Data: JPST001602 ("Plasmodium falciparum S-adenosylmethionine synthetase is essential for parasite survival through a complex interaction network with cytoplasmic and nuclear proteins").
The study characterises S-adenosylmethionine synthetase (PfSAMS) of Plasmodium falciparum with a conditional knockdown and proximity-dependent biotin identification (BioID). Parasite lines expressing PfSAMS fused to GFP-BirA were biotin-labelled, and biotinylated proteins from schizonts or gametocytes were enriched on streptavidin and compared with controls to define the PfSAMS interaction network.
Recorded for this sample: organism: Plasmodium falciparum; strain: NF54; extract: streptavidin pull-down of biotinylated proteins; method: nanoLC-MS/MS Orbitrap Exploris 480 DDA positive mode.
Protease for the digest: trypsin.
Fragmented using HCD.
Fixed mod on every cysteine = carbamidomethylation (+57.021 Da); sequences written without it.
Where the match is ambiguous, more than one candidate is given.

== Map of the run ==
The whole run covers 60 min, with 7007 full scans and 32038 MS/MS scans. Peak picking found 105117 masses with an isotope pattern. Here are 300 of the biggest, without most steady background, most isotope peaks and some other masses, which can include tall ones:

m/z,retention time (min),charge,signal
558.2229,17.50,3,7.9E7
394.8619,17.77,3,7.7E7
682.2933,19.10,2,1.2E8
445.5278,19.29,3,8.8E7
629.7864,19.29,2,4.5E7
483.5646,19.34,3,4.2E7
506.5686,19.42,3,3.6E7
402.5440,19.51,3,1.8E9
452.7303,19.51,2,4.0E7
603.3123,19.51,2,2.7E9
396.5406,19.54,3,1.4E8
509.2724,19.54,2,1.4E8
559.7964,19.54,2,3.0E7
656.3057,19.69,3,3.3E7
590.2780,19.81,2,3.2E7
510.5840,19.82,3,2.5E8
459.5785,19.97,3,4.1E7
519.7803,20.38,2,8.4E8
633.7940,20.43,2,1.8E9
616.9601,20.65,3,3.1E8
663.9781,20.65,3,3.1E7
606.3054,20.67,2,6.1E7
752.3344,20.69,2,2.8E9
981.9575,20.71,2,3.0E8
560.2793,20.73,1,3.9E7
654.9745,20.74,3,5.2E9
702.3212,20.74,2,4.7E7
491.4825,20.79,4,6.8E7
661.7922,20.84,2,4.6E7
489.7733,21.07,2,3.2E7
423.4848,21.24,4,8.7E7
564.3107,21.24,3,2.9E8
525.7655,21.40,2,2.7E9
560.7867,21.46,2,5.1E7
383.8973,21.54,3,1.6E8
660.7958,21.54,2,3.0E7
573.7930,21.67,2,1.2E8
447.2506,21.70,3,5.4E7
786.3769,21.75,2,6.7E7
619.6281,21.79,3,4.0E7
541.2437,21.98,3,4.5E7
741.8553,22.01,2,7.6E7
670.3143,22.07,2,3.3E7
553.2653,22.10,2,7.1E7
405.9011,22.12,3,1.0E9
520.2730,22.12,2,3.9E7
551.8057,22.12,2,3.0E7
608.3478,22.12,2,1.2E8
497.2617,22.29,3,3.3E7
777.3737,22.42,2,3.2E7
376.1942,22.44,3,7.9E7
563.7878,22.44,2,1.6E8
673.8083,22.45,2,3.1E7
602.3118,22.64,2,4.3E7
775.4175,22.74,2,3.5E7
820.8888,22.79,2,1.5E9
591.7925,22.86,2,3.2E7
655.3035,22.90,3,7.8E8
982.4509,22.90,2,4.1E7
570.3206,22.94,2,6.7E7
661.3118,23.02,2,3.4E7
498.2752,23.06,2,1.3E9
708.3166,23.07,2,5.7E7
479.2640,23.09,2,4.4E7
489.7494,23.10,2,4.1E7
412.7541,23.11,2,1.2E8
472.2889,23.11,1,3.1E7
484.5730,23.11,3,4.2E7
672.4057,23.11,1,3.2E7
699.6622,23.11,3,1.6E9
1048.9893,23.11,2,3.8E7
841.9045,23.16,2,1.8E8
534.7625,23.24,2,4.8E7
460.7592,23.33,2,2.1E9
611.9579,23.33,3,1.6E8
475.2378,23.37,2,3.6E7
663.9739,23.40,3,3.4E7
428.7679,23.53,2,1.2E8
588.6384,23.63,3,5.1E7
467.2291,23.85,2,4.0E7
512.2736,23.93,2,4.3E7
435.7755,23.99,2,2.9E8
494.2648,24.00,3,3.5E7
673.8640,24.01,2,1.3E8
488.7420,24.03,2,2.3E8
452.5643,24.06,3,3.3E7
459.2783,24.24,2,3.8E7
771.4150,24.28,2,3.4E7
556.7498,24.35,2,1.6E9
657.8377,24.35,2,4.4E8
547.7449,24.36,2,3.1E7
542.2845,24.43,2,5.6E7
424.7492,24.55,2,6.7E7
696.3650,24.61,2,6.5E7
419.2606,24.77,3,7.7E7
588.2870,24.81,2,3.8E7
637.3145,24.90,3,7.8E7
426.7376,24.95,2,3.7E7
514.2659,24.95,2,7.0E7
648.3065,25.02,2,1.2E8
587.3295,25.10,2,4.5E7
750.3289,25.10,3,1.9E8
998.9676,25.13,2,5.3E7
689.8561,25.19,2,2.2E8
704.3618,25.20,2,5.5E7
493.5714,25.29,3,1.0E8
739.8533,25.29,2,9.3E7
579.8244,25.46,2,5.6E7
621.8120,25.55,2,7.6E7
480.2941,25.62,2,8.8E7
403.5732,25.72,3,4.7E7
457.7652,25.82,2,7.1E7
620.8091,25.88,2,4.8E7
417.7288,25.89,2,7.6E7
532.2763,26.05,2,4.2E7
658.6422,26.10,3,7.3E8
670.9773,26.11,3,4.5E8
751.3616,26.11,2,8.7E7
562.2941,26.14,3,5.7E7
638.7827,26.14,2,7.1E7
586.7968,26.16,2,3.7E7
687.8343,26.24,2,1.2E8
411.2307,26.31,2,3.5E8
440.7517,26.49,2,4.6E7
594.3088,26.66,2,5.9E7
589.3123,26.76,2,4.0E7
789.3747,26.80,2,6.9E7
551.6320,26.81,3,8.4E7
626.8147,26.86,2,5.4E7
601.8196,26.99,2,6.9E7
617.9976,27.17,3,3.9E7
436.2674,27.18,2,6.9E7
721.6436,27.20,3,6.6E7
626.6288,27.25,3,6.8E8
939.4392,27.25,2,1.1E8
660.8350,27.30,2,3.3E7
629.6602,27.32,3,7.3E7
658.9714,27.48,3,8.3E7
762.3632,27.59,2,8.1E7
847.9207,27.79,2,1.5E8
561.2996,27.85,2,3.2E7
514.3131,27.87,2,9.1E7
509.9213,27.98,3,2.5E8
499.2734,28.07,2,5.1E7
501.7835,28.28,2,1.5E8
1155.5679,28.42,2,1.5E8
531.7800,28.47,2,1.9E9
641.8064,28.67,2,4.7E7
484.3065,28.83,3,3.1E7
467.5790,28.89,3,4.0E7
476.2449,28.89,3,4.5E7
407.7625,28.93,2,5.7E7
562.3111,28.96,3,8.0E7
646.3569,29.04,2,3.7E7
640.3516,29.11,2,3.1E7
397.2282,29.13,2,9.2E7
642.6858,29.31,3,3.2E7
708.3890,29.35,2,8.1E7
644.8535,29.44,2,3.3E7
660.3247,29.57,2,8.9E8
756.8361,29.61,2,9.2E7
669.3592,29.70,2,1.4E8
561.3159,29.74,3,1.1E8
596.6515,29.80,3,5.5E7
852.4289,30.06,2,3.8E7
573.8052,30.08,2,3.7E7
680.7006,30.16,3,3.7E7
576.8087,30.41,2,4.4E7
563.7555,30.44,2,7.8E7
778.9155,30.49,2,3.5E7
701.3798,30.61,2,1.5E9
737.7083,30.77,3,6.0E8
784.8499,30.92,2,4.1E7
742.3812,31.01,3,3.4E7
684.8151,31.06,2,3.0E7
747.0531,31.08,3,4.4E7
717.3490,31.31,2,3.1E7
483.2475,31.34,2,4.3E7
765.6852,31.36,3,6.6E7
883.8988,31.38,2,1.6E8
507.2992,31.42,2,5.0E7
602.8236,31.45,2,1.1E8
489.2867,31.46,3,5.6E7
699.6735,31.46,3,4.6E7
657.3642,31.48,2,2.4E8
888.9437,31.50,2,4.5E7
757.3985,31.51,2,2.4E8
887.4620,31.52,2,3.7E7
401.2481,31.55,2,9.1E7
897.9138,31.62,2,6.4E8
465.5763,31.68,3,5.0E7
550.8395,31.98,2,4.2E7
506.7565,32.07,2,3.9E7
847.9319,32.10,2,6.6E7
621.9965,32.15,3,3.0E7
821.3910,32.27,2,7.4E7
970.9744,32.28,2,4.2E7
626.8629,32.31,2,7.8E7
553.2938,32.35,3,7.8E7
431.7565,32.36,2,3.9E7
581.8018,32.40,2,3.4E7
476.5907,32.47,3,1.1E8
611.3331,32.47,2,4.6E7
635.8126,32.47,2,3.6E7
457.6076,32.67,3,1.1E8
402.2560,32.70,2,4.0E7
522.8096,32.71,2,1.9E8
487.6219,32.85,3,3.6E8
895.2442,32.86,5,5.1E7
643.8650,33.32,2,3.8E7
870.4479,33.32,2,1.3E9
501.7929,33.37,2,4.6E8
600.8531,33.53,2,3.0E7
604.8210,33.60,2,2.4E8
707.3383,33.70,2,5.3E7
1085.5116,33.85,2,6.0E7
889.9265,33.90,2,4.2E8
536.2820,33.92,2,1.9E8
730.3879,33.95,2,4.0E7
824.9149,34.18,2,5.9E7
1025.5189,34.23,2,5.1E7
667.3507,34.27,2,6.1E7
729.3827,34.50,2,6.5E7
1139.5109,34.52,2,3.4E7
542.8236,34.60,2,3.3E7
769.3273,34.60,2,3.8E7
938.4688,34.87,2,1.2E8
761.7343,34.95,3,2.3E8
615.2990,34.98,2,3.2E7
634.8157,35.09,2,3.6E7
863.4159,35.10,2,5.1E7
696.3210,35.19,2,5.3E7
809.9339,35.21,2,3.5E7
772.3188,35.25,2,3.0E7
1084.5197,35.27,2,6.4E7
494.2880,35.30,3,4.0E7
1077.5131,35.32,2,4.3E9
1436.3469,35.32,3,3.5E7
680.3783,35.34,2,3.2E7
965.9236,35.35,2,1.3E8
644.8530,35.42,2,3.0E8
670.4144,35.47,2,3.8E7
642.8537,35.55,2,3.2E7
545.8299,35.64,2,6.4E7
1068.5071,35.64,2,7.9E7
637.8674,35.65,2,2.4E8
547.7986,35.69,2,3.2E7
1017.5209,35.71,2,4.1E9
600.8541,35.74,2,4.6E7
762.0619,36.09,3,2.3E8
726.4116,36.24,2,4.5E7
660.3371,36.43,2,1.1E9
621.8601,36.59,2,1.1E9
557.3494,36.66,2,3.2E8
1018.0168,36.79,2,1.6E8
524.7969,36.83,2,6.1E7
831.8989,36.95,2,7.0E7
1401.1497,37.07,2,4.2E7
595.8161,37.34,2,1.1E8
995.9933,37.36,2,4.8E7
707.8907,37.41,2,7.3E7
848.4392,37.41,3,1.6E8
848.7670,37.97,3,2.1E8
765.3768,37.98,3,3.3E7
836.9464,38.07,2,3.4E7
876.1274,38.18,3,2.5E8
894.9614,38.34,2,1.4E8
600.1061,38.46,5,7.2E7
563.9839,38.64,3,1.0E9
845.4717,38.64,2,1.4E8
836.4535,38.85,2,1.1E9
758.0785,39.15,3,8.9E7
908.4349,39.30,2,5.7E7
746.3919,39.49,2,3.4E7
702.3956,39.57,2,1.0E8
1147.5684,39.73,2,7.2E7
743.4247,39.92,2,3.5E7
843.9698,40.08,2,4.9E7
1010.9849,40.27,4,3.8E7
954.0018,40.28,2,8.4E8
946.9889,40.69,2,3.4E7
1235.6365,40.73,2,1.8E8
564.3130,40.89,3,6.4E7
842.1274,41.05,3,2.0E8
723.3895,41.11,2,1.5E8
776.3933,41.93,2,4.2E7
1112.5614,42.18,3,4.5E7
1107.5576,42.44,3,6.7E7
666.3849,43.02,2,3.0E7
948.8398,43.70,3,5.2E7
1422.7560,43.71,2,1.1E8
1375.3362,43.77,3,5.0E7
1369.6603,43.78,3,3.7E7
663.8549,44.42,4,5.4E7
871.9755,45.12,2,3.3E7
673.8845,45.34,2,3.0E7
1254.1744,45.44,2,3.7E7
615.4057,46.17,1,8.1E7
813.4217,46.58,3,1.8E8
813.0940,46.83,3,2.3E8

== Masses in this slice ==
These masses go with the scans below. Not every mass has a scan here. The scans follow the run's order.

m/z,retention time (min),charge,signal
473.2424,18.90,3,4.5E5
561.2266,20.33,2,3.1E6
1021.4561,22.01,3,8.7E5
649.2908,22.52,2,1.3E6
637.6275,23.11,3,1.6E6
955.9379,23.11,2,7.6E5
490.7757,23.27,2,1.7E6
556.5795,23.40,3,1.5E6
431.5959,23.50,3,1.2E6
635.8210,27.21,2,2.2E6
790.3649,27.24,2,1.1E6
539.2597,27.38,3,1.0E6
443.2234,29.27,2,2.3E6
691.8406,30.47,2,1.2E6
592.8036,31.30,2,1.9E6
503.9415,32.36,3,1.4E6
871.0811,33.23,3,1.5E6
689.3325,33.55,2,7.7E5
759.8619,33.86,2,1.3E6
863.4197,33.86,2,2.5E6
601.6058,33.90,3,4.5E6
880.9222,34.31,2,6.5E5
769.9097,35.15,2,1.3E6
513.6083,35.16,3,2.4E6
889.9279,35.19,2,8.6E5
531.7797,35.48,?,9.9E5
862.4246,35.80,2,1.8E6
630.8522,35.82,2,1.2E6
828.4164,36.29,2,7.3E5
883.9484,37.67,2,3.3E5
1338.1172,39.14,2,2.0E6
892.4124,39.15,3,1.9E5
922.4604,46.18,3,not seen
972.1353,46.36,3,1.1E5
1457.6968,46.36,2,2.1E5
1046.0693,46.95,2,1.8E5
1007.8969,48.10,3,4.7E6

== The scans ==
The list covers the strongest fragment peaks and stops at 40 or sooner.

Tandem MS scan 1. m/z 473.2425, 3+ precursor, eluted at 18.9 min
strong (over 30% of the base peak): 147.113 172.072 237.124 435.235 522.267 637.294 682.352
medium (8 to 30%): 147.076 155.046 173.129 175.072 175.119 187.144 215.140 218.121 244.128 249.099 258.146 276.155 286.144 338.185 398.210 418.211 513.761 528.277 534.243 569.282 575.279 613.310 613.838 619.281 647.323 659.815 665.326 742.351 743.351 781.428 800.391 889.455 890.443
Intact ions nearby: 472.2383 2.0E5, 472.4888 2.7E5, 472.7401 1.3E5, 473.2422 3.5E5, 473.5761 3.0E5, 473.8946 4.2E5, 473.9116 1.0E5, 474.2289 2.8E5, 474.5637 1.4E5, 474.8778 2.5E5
Interpretation: GNLKDPGVDSPYR (secure, 99%)
Assigned peaks: b2-NH3 at 155.046 | b2 at 172.072 | y1 at 175.119 | y3++ at 218.121 | int. KD at 244.128 | y2 at 338.185 | y3-NH3 at 418.211 | y3 at 435.235 | y4 at 522.267 | b5 at 528.277 | y5-H2O at 619.281 | y5 at 637.294 | b7-NH3 at 665.326 | b7 at 682.352 | b8 at 781.428 | y8 at 890.443

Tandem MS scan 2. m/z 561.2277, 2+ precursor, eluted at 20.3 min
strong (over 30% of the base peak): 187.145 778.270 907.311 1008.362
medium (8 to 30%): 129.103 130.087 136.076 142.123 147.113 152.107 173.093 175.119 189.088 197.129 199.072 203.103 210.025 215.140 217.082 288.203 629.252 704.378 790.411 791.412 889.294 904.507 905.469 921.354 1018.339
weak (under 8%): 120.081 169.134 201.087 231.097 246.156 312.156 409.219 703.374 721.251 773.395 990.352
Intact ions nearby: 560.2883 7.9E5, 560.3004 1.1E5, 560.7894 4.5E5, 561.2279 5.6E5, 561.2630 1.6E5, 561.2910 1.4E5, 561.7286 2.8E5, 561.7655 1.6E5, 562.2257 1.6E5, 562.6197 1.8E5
Interpretation: unknown

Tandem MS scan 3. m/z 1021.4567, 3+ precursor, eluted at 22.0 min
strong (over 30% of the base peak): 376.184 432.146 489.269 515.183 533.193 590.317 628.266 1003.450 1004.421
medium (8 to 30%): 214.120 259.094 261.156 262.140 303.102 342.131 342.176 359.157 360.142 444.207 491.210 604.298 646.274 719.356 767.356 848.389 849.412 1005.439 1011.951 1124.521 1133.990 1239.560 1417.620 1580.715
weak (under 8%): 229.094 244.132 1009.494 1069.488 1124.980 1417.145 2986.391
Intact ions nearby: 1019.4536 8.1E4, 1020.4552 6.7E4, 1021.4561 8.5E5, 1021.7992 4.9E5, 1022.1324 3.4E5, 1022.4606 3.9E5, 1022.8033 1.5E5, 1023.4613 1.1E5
Interpretation: NVQNNNIENNNVDNNIDDNKYIDDNK (probable, 90%)
Assigned peaks: b2 at 214.120 | y2-NH3 at 244.132 | y2 at 261.156 | b3 at 342.176 | y3-NH3 at 359.157 | y3 at 376.184 | y4 at 491.210 | y5 at 604.298 | y6 at 767.356 | y14++ at 848.389 | y17-NH3++ at 1003.450 | y8 at 1009.494 | y17++ at 1011.951 | y9 at 1124.521 | y19-NH3++ at 1124.980 | y10 at 1239.560 | y13 at 1580.715

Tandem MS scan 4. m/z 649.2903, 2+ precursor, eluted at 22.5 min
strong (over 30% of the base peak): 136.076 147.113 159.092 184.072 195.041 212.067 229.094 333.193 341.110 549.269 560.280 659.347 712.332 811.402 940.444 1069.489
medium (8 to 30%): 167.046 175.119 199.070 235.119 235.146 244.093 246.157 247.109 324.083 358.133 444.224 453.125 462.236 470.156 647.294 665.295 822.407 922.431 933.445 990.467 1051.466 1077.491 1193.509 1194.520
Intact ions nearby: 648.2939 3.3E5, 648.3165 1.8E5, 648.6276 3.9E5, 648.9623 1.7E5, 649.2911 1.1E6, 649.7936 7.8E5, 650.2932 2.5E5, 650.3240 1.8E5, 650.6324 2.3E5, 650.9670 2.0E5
Interpretation: NNEEVYSEWK (secure, 99%)
Assigned peaks: immonium Y at 136.076 | y1 at 147.113 | immonium W at 159.092 | b2-NH3 at 212.067 | b2 at 229.094 | int. NE at 244.093 | y2 at 333.193 | b3-NH3 at 341.110 | b3 at 358.133 | y3-H2O at 444.224 | y3 at 462.236 | b4-NH3 at 470.156 | y4 at 549.269 | y5 at 712.332 | y6 at 811.402 | y7-H2O at 922.431 | y7 at 940.444 | y8-H2O at 1051.466 | y8 at 1069.489

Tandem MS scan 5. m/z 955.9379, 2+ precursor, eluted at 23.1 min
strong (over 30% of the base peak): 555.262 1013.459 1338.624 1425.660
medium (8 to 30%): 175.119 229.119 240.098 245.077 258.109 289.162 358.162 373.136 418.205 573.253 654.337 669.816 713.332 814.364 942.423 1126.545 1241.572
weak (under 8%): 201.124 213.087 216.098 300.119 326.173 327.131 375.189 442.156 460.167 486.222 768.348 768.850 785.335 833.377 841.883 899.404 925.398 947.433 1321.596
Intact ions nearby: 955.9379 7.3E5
Interpretation: IDEQSPDIAQCVHENR (secure, 99%)
Assigned peaks: y1 at 175.119 | a2 at 201.124 | int. PD at 213.087 | int. QS at 216.098 | b2 at 229.119 | int. EQ-H2O at 240.098 | int. DE at 245.077 | int. EQ at 258.109 | y2 at 289.162 | int. SPD at 300.119 | int. PDI at 326.173 | b3 at 358.162 | int. DEQ at 373.136 | y3 at 418.205 | int. DEQS at 460.167 | b4 at 486.222 | y4 at 555.262 | b5 at 573.253 | y5 at 654.337 | y11++ at 669.816 | y12++ at 713.332 | y13-NH3++ at 768.850 | b7 at 785.335 | y6 at 814.364 | y14-NH3++ at 833.377 | y14++ at 841.883 | y15++ at 899.404 | y7-NH3 at 925.398 | y7 at 942.423 | prec-NH3++ at 947.433 | y8 at 1013.459 | y9 at 1126.545 | y10 at 1241.572 | y11-NH3 at 1321.596 | y11 at 1338.624 | y12 at 1425.660

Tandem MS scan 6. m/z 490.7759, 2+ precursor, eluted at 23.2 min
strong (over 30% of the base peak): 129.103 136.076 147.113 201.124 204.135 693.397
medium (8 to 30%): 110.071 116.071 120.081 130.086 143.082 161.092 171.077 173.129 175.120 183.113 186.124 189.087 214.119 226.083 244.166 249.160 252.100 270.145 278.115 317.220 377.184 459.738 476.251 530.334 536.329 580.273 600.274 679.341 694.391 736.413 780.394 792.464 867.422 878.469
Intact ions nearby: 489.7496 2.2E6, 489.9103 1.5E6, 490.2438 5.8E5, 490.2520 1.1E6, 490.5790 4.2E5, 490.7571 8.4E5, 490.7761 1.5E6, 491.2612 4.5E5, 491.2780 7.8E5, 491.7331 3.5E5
Interpretation: STVYNVIGK (secure, 99%)
Assigned peaks: y1-H2O at 129.103 | y1-NH3 at 130.086 | immonium Y at 136.076 | y1 at 147.113 | a2 at 161.092 | b2-H2O at 171.077 | int. TV-CO at 173.129 | int. TV-H2O at 183.113 | y2-H2O at 186.124 | b2 at 189.087 | int. TV at 201.124 | y2 at 204.135 | int. NV at 214.119 | b3-H2O at 270.145 | int. YN at 278.115 | y3 at 317.220 | int. VYN at 377.184 | int. VYNV at 476.251 | y5 at 530.334 | y6 at 693.397 | y7 at 792.464

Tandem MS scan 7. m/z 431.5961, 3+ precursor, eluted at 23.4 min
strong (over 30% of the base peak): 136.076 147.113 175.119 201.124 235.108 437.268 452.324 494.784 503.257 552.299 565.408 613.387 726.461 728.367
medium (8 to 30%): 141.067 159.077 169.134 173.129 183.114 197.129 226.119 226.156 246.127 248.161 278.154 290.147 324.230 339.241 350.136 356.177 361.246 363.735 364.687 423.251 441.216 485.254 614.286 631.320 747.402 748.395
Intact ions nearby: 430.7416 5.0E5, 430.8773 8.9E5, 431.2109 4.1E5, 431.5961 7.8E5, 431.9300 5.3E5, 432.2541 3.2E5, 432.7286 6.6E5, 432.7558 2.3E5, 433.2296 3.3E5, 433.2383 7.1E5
Interpretation: KPILIPQNVDR (secure, 99%)
Assigned peaks: y1 at 175.119 | b2 at 226.156 | y2 at 290.147 | int. PIL at 324.230 | b3 at 339.241 | y6-NH3++ at 356.177 | y6++ at 364.687 | b4 at 452.324 | y4-H2O at 485.254 | y4 at 503.257 | b5 at 565.408 | y5-NH3 at 614.286 | y5 at 631.320 | y6 at 728.367

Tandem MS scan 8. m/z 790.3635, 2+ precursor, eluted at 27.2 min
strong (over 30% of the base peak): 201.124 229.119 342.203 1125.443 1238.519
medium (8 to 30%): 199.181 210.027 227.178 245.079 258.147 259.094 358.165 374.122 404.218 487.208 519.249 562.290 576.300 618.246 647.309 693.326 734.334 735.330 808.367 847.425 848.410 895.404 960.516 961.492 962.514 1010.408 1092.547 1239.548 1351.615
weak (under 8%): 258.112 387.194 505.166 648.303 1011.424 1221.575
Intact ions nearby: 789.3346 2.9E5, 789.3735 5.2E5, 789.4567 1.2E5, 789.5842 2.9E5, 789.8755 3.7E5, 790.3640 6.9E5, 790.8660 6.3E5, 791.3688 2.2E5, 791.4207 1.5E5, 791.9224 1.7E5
Interpretation: DILIDDSDMGTQEK (secure, 99%)
Assigned peaks: int. IL-CO at 199.181 | a2 at 201.124 | int. IL at 227.178 | b2 at 229.119 | int. QE at 258.112 | y2-H2O at 258.147 | b3 at 342.203 | y3-NH3 at 387.194 | y3 at 404.218 | y5 at 562.290 | y6 at 693.326 | y7 at 808.367 | y9 at 1010.408 | y10 at 1125.443 | y11 at 1238.519 | y12 at 1351.615
Probable co-eluting peptide: LDEEMLLSENQEK, charge 2, m/z 789.37; its peaks: b3 at 358.165 | b4 at 487.208 | b5 at 618.246 | y6 at 734.334 | y7 at 847.425

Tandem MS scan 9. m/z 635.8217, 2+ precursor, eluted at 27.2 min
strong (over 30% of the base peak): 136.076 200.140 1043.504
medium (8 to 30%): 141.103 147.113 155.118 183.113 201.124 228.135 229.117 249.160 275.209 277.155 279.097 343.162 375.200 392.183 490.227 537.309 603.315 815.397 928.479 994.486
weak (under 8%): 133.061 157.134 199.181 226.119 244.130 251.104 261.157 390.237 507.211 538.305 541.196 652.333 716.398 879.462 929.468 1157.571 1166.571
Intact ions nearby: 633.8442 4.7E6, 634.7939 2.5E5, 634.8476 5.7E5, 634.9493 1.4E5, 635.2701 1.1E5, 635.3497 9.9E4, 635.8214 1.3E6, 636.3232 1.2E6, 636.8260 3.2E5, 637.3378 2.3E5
Interpretation: NIDIYDFDKK (secure, 99%)
Assigned peaks: immonium Y at 136.076 | y1 at 147.113 | a2 at 200.140 | int. ID-CO at 201.124 | b2 at 228.135 | int. ID at 229.117 | int. DK at 244.130 | int. IY-CO at 249.160 | int. YD-CO at 251.104 | y2 at 275.209 | int. IY at 277.155 | int. YD at 279.097 | b3 at 343.162 | y3 at 390.237 | int. DIY at 392.183 | int. DIYD at 507.211 | y4 at 537.309 | int. YDFD at 541.196 | y5 at 652.333 | y6 at 815.397 | y7 at 928.479 | y8 at 1043.504

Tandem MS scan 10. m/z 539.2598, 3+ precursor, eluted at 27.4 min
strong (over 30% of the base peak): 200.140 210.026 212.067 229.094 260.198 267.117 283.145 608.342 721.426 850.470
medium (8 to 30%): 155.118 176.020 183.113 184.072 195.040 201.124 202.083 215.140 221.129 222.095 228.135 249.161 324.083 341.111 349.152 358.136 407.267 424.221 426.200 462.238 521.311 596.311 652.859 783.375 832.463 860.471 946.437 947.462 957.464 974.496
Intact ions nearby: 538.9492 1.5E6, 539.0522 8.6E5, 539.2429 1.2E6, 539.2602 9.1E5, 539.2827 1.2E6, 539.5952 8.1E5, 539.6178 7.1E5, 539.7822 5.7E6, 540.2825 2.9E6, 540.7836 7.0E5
Interpretation: NIEENEHIFDDIK (uncertain, 60%); else something unlisted (uncertain, 40%)
Assigned peaks: a2 at 200.140 | b2 at 228.135 | y2 at 260.198

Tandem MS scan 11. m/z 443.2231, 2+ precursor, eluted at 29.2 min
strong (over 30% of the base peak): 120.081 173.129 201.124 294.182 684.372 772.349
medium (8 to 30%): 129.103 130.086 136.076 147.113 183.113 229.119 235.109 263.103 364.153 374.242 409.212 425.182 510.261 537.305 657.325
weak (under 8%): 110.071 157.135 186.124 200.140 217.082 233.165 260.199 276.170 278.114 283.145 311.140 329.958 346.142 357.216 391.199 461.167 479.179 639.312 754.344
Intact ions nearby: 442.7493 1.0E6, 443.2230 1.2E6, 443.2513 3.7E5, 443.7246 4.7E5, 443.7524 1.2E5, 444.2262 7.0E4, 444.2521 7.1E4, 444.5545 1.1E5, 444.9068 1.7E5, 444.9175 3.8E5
Interpretation: IDFTDFK (secure, 99%)
Assigned peaks: immonium F at 120.081 | y1-H2O at 129.103 | y1-NH3 at 130.086 | y1 at 147.113 | a2 at 201.124 | int. TD at 217.082 | b2 at 229.119 | int. DF-CO at 235.109 | int. DF at 263.103 | y2-H2O at 276.170 | y2 at 294.182 | int. DFT-H2O at 346.142 | int. DFT at 364.153 | y3-H2O at 391.199 | y3 at 409.212 | int. DFTD at 479.179 | y4 at 510.261 | y5-H2O at 639.312 | y5 at 657.325 | y6-H2O at 754.344 | y6 at 772.349

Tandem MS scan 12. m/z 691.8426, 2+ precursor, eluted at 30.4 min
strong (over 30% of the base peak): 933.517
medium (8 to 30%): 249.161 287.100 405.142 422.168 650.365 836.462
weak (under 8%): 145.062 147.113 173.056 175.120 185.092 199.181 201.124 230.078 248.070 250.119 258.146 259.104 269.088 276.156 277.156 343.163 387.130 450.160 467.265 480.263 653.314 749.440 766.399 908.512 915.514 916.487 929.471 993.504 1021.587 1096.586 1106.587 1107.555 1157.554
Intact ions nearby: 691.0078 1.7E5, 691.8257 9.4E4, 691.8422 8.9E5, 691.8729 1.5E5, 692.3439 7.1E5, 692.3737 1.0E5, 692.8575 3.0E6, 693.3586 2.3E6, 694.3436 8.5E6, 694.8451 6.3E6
Interpretation: GDNYPSVGIFASR (secure, 99%)
Assigned peaks: a2 at 145.062 | b2 at 173.056 | y1 at 175.120 | int. PS at 185.092 | int. DN at 230.078 | a3 at 259.104 | b3-H2O at 269.088 | b3 at 287.100 | a4 at 422.168 | b4 at 450.160 | y9++ at 467.265 | y4 at 480.263 | y6 at 650.365 | y7 at 749.440 | y8 at 836.462 | y9-H2O at 915.514 | y9-NH3 at 916.487 | y9 at 933.517 | y10 at 1096.586

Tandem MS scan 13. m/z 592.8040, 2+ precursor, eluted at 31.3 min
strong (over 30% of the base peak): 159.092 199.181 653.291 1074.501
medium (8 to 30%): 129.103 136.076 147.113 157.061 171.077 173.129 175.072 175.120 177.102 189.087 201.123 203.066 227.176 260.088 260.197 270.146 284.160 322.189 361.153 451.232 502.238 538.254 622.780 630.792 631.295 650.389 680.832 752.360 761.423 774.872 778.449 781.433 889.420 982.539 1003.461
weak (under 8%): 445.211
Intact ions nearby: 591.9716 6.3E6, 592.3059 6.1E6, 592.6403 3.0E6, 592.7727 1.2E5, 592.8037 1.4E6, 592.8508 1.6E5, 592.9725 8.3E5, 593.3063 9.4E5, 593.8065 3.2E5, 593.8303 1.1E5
Interpretation: SDGFQGFSVIK (secure, 99%)
Assigned peaks: y1-H2O at 129.103 | y1 at 147.113 | a2 at 175.072 | b2 at 203.066 | b3 at 260.088 | y2 at 260.197 | y6 at 650.389 | y7-NH3 at 761.423 | y7 at 778.449 | y9 at 982.539
Probable co-eluting peptide: ILSTVWANHVSDEFR, charge 3, m/z 591.97; its peaks: y1 at 175.120 | b2 at 227.176 | y2 at 322.189 | y3 at 451.232 | y5 at 653.291 | y6 at 752.360 | y7 at 889.420 | y8 at 1003.461 | y9 at 1074.501

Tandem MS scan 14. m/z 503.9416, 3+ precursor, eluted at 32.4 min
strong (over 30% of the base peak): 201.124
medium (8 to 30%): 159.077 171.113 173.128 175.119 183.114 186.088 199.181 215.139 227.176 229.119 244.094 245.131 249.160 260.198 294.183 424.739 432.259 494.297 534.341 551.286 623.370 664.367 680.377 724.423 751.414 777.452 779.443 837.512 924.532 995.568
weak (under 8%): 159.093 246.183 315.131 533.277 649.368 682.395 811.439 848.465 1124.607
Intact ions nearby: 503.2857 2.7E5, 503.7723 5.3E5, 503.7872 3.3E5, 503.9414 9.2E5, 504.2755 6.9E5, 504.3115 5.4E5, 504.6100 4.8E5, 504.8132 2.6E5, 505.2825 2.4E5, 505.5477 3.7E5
Interpretation: ISANEALEHIWVK (secure, 99%)
Assigned peaks: immonium W at 159.093 | a2 at 173.128 | b2-H2O at 183.114 | b2 at 201.124 | y2 at 246.183 | int. ANE at 315.131 | y3 at 432.259 | y5 at 682.395 | y6 at 811.439 | y7 at 924.532 | y8 at 995.568 | y9 at 1124.607

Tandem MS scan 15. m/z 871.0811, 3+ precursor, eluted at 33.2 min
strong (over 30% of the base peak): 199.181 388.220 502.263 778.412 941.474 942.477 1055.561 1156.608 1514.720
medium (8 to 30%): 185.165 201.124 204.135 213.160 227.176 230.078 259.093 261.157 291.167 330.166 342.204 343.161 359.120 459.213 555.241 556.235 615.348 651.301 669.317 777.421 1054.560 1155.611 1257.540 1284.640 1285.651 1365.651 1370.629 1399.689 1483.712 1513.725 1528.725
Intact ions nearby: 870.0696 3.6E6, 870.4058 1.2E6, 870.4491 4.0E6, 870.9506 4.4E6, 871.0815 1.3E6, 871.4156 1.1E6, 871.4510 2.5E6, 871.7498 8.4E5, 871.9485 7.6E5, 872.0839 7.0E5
Interpretation: SIEEIDNNNVIISMSEFKGDDNK (probable, 90%)
Assigned peaks: b2 at 201.124 | y2 at 261.157 | b3 at 330.166 | b4 at 459.213 | y11 at 1257.540 | y12 at 1370.629 | y13 at 1483.712
Probable co-eluting peptide: LLDNETLYYLNPSGK, charge 2, m/z 870.45; its peaks: y2 at 204.135 | b2 at 227.176 | y3 at 291.167 | b3 at 342.204 | y4 at 388.220 | y5 at 502.263 | y6 at 615.348 | y7 at 778.412 | y8 at 941.474 | y9 at 1054.560 | y10 at 1155.611 | y13 at 1513.725

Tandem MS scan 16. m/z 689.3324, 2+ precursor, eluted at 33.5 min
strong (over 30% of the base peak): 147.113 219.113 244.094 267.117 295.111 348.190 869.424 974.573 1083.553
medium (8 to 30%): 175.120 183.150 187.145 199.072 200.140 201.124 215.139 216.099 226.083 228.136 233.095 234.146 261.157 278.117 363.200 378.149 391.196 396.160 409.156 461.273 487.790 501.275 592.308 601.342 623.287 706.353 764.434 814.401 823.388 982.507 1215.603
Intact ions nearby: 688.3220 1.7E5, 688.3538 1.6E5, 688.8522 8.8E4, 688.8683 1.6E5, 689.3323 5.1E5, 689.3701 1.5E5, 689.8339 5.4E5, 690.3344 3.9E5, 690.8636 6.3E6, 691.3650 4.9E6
Interpretation: YMTLYNMINSK (secure, 99%)
Assigned peaks: y1 at 147.113 | int. TL-CO at 187.145 | int. IN-CO at 200.140 | int. TL at 215.139 | int. IN at 228.136 | int. MT at 233.095 | y2 at 234.146 | a2 at 267.117 | int. YN at 278.117 | b2 at 295.111 | y3 at 348.190 | b3-H2O at 378.149 | int. LYN at 391.196 | b3 at 396.160 | int. YNM at 409.156 | y4 at 461.273 | y5 at 592.308 | y6 at 706.353 | y7 at 869.424 | y8 at 982.507 | y9 at 1083.553

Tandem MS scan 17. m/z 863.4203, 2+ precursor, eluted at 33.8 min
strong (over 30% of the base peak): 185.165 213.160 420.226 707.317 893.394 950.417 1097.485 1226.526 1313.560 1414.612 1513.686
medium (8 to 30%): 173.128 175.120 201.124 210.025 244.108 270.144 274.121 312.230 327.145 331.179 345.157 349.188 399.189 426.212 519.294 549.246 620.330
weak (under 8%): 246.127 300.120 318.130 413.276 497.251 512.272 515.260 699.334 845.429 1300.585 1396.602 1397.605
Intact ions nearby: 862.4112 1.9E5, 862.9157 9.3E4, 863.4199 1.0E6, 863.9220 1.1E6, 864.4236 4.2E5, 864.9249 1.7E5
Interpretation: VLVTSEFGWSANMER (secure, 99%)
Assigned peaks: int. VT-CO at 173.128 | y1 at 175.120 | a2 at 185.165 | int. VT at 201.124 | b2 at 213.160 | int. GW at 244.108 | int. WS at 274.121 | int. TSE-H2O at 300.120 | b3 at 312.230 | int. TSE at 318.130 | int. WSA-H2O at 327.145 | int. WSA at 345.157 | b4 at 413.276 | y4 at 549.246 | y6 at 707.317 | y7 at 893.394 | y8 at 950.417 | y9 at 1097.485 | y10 at 1226.526 | y11 at 1313.560 | y12-H2O at 1396.602 | y12-H2O isotope at 1397.605 | y12 at 1414.612 | y13 at 1513.686

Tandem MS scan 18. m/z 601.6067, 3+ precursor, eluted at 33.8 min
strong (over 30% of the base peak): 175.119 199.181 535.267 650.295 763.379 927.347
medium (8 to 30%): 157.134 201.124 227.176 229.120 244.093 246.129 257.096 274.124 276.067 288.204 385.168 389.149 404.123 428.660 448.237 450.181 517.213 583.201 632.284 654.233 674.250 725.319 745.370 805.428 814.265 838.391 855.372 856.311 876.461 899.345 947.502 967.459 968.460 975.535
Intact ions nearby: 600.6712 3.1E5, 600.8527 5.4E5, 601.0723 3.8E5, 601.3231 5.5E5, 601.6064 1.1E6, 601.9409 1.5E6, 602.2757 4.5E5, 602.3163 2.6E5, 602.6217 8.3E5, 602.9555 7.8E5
Interpretation: unidentified

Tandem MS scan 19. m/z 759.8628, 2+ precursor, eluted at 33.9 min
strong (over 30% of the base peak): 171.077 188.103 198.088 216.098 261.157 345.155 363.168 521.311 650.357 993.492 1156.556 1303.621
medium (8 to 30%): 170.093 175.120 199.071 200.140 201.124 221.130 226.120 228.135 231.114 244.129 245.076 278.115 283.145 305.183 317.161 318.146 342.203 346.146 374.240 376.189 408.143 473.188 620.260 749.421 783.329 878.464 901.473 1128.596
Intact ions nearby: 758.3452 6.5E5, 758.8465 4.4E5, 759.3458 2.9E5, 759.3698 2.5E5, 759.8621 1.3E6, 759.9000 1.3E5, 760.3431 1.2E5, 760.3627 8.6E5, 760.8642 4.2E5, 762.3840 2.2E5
Interpretation: NTFYDEVEFLNK (secure, 99%)
Assigned peaks: a2 at 188.103 | b2-H2O at 198.088 | b2-NH3 at 199.071 | int. LN-CO at 200.140 | b2 at 216.098 | int. LN at 228.135 | y2-NH3 at 244.129 | int. DE at 245.076 | y2 at 261.157 | b3-H2O at 345.155 | b3 at 363.168 | y3 at 374.240 | int. VEF at 376.189 | int. YDE at 408.143 | int. DEVE at 473.188 | y4 at 521.311 | y5 at 650.357 | y6 at 749.421 | y7 at 878.464 | y8 at 993.492 | y9 at 1156.556 | y10 at 1303.621

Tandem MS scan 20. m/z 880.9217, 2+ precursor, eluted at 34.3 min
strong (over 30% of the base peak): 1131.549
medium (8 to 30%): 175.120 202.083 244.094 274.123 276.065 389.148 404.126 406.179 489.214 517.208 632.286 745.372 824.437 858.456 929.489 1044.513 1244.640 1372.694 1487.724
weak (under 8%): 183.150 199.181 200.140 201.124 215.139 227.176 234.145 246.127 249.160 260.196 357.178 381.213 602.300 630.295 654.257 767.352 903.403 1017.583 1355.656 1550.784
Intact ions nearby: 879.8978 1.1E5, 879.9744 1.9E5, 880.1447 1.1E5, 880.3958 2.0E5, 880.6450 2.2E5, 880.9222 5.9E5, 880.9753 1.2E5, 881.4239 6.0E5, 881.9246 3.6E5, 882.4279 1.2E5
Interpretation: ICDQISDAILD(-18.01)SCLR (uncertain, 55%); else ICDQISDAILDS(-18.01)CLR (outside chance, 35%)
These differ only in where the modification sits.
Assigned peaks (best match): y1 at 175.120 | int. IL-CO at 199.181 | int. IS at 201.124 | int. IL at 227.176 | int. DQ at 244.094 | a2 at 246.127 | b2 at 274.123 | int. CD at 276.065 | int. DQI at 357.178 | b3 at 389.148 | int. CDQ at 404.126 | a4 at 489.214 | b4 at 517.208 | a5 at 602.300 | b5 at 630.295 | y5 at 632.286 | y6 at 745.372 | y7 at 858.456 | b8 at 903.403 | y8 at 929.489 | y9 at 1044.513 | y10 at 1131.549 | y11 at 1244.640 | y12-NH3 at 1355.656 | y12 at 1372.694 | y13 at 1487.724

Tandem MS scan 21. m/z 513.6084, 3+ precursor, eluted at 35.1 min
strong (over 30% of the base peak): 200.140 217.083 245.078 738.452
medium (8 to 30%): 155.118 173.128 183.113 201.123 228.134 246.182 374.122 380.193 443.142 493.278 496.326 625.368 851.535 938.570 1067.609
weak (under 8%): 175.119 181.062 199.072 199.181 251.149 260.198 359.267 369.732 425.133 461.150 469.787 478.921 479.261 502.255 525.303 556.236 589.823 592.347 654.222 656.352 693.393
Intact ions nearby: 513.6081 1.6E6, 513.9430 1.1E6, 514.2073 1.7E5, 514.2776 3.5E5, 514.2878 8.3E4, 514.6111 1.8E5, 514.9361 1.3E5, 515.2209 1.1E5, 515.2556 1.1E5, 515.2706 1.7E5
Interpretation: NIDEESILEHLVK (secure, 99%)
Assigned peaks: int. SI-CO at 173.128 | int. SI-H2O at 183.113 | int. ES-H2O at 199.072 | a2 at 200.140 | int. SI at 201.123 | int. ES at 217.083 | b2 at 228.134 | int. DE at 245.078 | y2 at 246.182 | int. HL at 251.149 | y3 at 359.267 | y6++ at 369.732 | int. DEE at 374.122 | int. LEH at 380.193 | int. DEES at 461.150 | y8++ at 469.787 | int. EHLV at 479.261 | int. ILEH at 493.278 | y4 at 496.326 | y9-H2O++ at 525.303 | y10-H2O++ at 589.823 | y5 at 625.368 | y11++ at 656.352 | y6 at 738.452 | y7 at 851.535 | y8 at 938.570 | y9 at 1067.609

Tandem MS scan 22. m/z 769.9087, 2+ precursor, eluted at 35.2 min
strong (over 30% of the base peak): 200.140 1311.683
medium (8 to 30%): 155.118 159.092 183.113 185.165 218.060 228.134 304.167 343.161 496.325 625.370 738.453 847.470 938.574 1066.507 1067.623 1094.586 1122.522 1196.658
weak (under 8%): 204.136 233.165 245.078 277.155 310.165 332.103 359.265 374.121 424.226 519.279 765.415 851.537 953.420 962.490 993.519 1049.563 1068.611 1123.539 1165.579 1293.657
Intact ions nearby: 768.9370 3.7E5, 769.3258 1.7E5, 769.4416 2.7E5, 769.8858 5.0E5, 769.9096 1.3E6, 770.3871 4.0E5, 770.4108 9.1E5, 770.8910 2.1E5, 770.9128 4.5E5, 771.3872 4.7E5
Same neutral mass as scan 21, in a different charge state and at about the same time. The peaks in common include scan 21's b2, y3, y4, y5, y6, y7, y8 and y9.
Interpretation: NIDEESILEHLVK (secure, 99%)
Assigned peaks: a2 at 200.140 | b2 at 228.134 | int. DE at 245.078 | b3 at 343.161 | y3 at 359.265 | int. DEE at 374.121 | y4 at 496.325 | y5 at 625.370 | y6 at 738.453 | y7 at 851.537 | y8 at 938.574 | y9 at 1067.623 | y10 at 1196.658 | y11 at 1311.683

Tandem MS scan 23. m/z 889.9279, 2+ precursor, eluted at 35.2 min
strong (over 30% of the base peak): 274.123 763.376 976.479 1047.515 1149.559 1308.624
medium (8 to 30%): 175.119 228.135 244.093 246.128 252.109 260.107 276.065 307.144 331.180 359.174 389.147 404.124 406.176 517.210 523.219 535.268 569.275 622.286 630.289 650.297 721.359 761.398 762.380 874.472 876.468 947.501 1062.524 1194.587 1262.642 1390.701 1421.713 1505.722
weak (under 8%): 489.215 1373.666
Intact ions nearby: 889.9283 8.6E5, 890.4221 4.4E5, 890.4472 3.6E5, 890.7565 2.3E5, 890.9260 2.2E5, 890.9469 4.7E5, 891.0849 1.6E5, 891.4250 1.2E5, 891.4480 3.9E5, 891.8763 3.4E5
Interpretation: ICDQISDAILDSCLR (secure, 99%)
Assigned peaks: y1 at 175.119 | int. DQ at 244.093 | a2 at 246.128 | b2 at 274.123 | int. CD at 276.065 | b3 at 389.147 | int. CDQ at 404.124 | a4 at 489.215 | b4 at 517.210 | y4 at 535.268 | b5 at 630.289 | y5 at 650.297 | y6 at 763.376 | y7 at 876.468 | y8 at 947.501 | y9 at 1062.524 | y10 at 1149.559 | y11 at 1262.642 | y12-NH3 at 1373.666 | y12 at 1390.701 | y13 at 1505.722
Probable co-eluting peptide: AGMVLNFAPSAVVSECK, charge 2, m/z 890.45; its peaks: b3 at 260.107 | y2 at 307.144 | b4 at 359.174 | y4 at 523.219 | y5 at 622.286 | y6 at 721.359 | y9 at 976.479 | y10 at 1047.515 | y11 at 1194.587 | y12 at 1308.624 | y13 at 1421.713

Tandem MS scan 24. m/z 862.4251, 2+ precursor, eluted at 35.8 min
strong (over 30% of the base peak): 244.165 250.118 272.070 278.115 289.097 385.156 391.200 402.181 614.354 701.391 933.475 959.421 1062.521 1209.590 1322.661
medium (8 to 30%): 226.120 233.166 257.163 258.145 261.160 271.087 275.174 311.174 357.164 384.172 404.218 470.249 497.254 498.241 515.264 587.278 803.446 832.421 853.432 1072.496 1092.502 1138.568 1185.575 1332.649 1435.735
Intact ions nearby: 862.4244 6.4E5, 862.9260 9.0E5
Interpretation: QCLIFETMSPLEQK (secure, 99%)
Assigned peaks: int. IF-CO at 233.166 | y2-H2O at 257.163 | y2-NH3 at 258.145 | int. IF at 261.160 | b2-H2O at 271.087 | b2-NH3 at 272.070 | y2 at 275.174 | b2 at 289.097 | b3-H2O at 384.172 | b3-NH3 at 385.156 | b3 at 402.181 | y3 at 404.218 | b4-H2O at 497.254 | b4-NH3 at 498.241 | b4 at 515.264 | y5 at 614.354 | y6 at 701.391 | y7 at 832.421 | prec-H2O++ at 853.432 | y8 at 933.475 | y9 at 1062.521 | b9-H2O at 1092.502 | y10 at 1209.590 | y11 at 1322.661 | y12 at 1435.735

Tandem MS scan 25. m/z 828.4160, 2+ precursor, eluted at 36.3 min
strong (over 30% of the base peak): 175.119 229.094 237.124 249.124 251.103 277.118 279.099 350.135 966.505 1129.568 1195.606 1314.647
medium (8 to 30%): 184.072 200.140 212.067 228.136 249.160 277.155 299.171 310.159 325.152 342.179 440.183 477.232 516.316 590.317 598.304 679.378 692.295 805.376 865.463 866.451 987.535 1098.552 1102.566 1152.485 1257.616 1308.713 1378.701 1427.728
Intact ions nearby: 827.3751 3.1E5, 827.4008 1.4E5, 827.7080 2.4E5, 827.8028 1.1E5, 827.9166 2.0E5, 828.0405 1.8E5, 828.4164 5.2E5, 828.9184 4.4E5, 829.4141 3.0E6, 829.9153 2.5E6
Interpretation: NNLGQYTWYIIDR (secure, 99%)
Assigned peaks: y1 at 175.119 | int. NL-CO at 200.140 | b2-NH3 at 212.067 | int. NL at 228.136 | b2 at 229.094 | int. YI-CO at 249.160 | int. YI at 277.155 | int. LGQ at 299.171 | b3-NH3 at 325.152 | b3 at 342.179 | y4 at 516.316 | y5 at 679.378 | y6 at 865.463 | y7 at 966.505 | y8 at 1129.568 | y9 at 1257.616 | y10 at 1314.647 | y11 at 1427.728

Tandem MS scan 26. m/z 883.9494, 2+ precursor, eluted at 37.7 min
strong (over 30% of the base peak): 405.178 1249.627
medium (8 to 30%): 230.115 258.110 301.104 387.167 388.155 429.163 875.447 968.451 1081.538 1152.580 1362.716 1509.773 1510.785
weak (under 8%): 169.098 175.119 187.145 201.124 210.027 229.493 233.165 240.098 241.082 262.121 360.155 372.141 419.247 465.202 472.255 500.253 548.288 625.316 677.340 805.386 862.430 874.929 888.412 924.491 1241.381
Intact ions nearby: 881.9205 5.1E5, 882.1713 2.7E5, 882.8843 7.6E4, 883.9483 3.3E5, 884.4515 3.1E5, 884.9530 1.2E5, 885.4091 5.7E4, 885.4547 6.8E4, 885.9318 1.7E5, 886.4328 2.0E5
Interpretation: QEFLPALYQEEMLR (secure, 99%)
Assigned peaks: int. PA at 169.098 | y1 at 175.119 | a2 at 230.115 | b2-H2O at 240.098 | b2-NH3 at 241.082 | b2 at 258.110 | b3-H2O at 387.167 | b3-NH3 at 388.155 | b3 at 405.178 | y3 at 419.247 | b4-H2O at 500.253 | y4 at 548.288 | y10++ at 625.316 | y5 at 677.340 | y6 at 805.386 | prec-H2O++ at 874.929 | y7 at 968.451 | y8 at 1081.538 | y9 at 1152.580 | y10 at 1249.627 | y11 at 1362.716 | y12 at 1509.773 | y12 isotope at 1510.785

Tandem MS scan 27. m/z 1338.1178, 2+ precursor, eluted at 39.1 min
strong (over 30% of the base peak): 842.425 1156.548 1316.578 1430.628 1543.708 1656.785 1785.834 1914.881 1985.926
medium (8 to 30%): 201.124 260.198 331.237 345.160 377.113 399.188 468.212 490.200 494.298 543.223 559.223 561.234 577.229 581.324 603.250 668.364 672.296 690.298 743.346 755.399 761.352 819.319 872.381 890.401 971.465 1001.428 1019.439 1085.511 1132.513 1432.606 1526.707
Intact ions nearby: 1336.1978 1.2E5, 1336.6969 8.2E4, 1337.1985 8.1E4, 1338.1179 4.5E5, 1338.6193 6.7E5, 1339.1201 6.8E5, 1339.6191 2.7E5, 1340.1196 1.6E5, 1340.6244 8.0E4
Interpretation: SISECLAEEIINCANESSSSYAIK (secure, 99%)
Assigned peaks: b2 at 201.124 | y2 at 260.198 | y3 at 331.237 | int. CLA at 345.160 | int. SEC at 377.113 | b4-H2O at 399.188 | int. ISEC at 490.200 | y4 at 494.298 | b5-H2O at 559.223 | b5 at 577.229 | y5 at 581.324 | y6 at 668.364 | b6-H2O at 672.296 | b7-H2O at 743.346 | y7 at 755.399 | b7 at 761.352 | y8 at 842.425 | b8-H2O at 872.381 | b8 at 890.401 | y9 at 971.465 | b9-H2O at 1001.428 | b9 at 1019.439 | y10 at 1085.511 | b10 at 1132.513 | y11 at 1156.548 | y12 at 1316.578 | y13 at 1430.628 | y14 at 1543.708 | y15 at 1656.785 | y16 at 1785.834 | y17 at 1914.881 | y18 at 1985.926

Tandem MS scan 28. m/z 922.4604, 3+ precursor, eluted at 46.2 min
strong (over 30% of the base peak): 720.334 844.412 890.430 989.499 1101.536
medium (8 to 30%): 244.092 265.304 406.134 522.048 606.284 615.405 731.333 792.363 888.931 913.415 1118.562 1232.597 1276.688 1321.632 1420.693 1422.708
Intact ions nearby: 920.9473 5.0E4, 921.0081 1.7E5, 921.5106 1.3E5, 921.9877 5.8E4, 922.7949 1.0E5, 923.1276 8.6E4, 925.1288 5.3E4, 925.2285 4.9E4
Interpretation: DFSMHLLSLGYGVLNEVGLNNTSER (probable, 90%)
Assigned peaks: int. NE at 244.092 | y5 at 606.284 | y6 at 720.334 | b6 at 731.333 | b7 at 844.412 | b16++ at 888.931 | y8 at 890.430 | b8-H2O at 913.415 | y9 at 989.499 | b10 at 1101.536 | y10 at 1118.562 | y11 at 1232.597 | b12 at 1321.632 | b13 at 1420.693

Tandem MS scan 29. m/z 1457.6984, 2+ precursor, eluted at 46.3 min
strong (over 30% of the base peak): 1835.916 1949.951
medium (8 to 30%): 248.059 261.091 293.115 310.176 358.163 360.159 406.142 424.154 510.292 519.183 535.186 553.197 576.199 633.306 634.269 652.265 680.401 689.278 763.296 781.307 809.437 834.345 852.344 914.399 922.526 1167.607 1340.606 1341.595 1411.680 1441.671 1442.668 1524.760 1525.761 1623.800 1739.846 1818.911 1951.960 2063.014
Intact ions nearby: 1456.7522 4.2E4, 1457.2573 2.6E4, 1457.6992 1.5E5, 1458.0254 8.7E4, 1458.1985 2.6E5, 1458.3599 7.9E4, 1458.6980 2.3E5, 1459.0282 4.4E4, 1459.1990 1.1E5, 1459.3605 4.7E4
Interpretation: EYMEVEALNPDVIEDNMLEGLTVYK (secure, 99%)
Assigned peaks: int. ME at 261.091 | b2 at 293.115 | y2 at 310.176 | int. EVE at 358.163 | int. MEV at 360.159 | b3-H2O at 406.142 | b3 at 424.154 | y4 at 510.292 | b4-H2O at 535.186 | b4 at 553.197 | b5 at 652.265 | y6 at 680.401 | b6-H2O at 763.296 | b6 at 781.307 | y7 at 809.437 | b7 at 852.344 | y8 at 922.526 | y10 at 1167.607 | y12 at 1411.680 | y13 at 1524.760 | y13 isotope at 1525.761 | y16 at 1835.916 | y17 at 1949.951 | y18 at 2063.014

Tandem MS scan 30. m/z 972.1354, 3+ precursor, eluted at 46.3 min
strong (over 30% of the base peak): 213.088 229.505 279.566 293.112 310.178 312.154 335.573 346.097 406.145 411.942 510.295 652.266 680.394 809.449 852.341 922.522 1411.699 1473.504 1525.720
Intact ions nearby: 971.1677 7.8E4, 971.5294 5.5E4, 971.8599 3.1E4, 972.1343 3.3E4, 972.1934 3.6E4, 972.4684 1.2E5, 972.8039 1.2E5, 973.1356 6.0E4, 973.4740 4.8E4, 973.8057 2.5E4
Same neutral mass as scan 29, in a different charge state and at about the same time. Shared peaks include scan 29's b5, b7, y2, y4, y6, y7, y8 and y12.
Interpretation: EYMEVEALNPDVIEDNMLEGLTVYK (probable, 90%)
Assigned peaks: int. PD at 213.088 | b2 at 293.112 | y2 at 310.178 | int. PDV at 312.154 | b3-H2O at 406.145 | y4 at 510.295 | b5 at 652.266 | y6 at 680.394 | y7 at 809.449 | b7 at 852.341 | y8 at 922.522 | y12 at 1411.699

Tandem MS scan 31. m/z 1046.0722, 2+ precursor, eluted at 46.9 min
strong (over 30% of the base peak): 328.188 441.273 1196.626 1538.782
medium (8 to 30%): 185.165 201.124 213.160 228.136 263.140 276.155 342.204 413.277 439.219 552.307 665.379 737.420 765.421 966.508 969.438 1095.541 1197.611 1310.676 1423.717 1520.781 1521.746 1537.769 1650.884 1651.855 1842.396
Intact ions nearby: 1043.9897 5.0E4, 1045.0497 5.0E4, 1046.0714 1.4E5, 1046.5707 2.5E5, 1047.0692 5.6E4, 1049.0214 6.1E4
Interpretation: VLDIINNLTESVDILYEK (secure, 99%)
Assigned peaks: a2 at 185.165 | b2 at 213.160 | int. IN at 228.136 | y2 at 276.155 | b3 at 328.188 | int. LDI at 342.204 | a4 at 413.277 | y3 at 439.219 | b4 at 441.273 | y4 at 552.307 | y5 at 665.379 | b7-NH3 at 765.421 | y8 at 966.508 | y9 at 1095.541 | y10 at 1196.626 | y12 at 1423.717 | y13 at 1537.769 | y13 isotope at 1538.782 | y14 at 1650.884

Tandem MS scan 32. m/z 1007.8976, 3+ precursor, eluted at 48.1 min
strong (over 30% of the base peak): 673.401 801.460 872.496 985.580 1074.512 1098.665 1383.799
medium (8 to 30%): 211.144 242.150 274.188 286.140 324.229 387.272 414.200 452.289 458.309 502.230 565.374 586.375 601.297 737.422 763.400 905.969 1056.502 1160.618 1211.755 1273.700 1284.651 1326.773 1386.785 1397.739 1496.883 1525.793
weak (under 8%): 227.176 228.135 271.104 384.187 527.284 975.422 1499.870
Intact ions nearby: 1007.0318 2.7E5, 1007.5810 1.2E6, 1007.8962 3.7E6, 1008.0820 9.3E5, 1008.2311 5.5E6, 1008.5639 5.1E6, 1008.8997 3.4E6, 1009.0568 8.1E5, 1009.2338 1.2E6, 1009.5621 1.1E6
Interpretation: EKDTPFEQVPILQIGDLILAQSQAIVR (secure, 99%)
Assigned peaks: int. PI at 211.144 | int. IL at 227.176 | int. QV at 228.135 | int. LQ at 242.150 | y2 at 274.188 | b5++ at 286.140 | int. PIL at 324.229 | y3 at 387.272 | int. QIGD at 414.200 | int. PILQ at 452.289 | y4 at 458.309 | int. PFEQ at 502.230 | int. PILQI at 565.374 | int. PFEQV at 601.297 | y6 at 673.401 | b13++ at 763.400 | y7 at 801.460 | y8 at 872.496 | b16++ at 905.969 | y9 at 985.580 | b9-H2O at 1056.502 | b9 at 1074.512 | y10 at 1098.665 | y11 at 1211.755 | b11 at 1284.651 | y12 at 1326.773 | y13 at 1383.799 | b12 at 1397.739 | y14 at 1496.883 | b13 at 1525.793

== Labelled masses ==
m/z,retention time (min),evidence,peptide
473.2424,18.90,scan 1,GNLKDPGVDSPYR
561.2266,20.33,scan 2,unknown
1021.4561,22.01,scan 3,NVQNNNIENNNVDNNIDDNKYIDDNK
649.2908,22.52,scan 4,NNEEVYSEWK
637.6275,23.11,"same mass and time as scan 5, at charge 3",IDEQSPDIAQCVHENR
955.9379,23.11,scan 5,IDEQSPDIAQCVHENR
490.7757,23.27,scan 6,STVYNVIGK
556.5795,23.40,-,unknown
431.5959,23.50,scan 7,KPILIPQNVDR
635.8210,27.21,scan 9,NIDIYDFDKK
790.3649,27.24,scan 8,DILIDDSDMGTQEK
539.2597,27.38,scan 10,NIEENEHIFDDIK (uncertain)
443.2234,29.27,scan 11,IDFTDFK
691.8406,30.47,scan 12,GDNYPSVGIFASR
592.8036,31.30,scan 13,SDGFQGFSVIK
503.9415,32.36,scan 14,ISANEALEHIWVK
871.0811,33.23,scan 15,SIEEIDNNNVIISMSEFKGDDNK
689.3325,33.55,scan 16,YMTLYNMINSK
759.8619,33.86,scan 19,NTFYDEVEFLNK
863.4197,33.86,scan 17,VLVTSEFGWSANMER
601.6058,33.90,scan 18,unknown
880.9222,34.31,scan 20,ICDQISDAILD(-18.01)SCLR (site uncertain)
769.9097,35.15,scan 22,NIDEESILEHLVK
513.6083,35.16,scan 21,NIDEESILEHLVK
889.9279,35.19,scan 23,ICDQISDAILDSCLR
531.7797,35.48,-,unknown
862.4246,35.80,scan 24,QCLIFETMSPLEQK
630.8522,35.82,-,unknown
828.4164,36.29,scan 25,NNLGQYTWYIIDR
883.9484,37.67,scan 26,QEFLPALYQEEMLR
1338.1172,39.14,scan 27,SISECLAEEIINCANESSSSYAIK
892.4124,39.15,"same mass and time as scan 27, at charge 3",SISECLAEEIINCANESSSSYAIK
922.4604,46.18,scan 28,DFSMHLLSLGYGVLNEVGLNNTSER
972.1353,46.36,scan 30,EYMEVEALNPDVIEDNMLEGLTVYK
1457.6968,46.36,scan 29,EYMEVEALNPDVIEDNMLEGLTVYK
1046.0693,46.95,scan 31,VLDIINNLTESVDILYEK
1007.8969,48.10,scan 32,EKDTPFEQVPILQIGDLILAQSQAIVR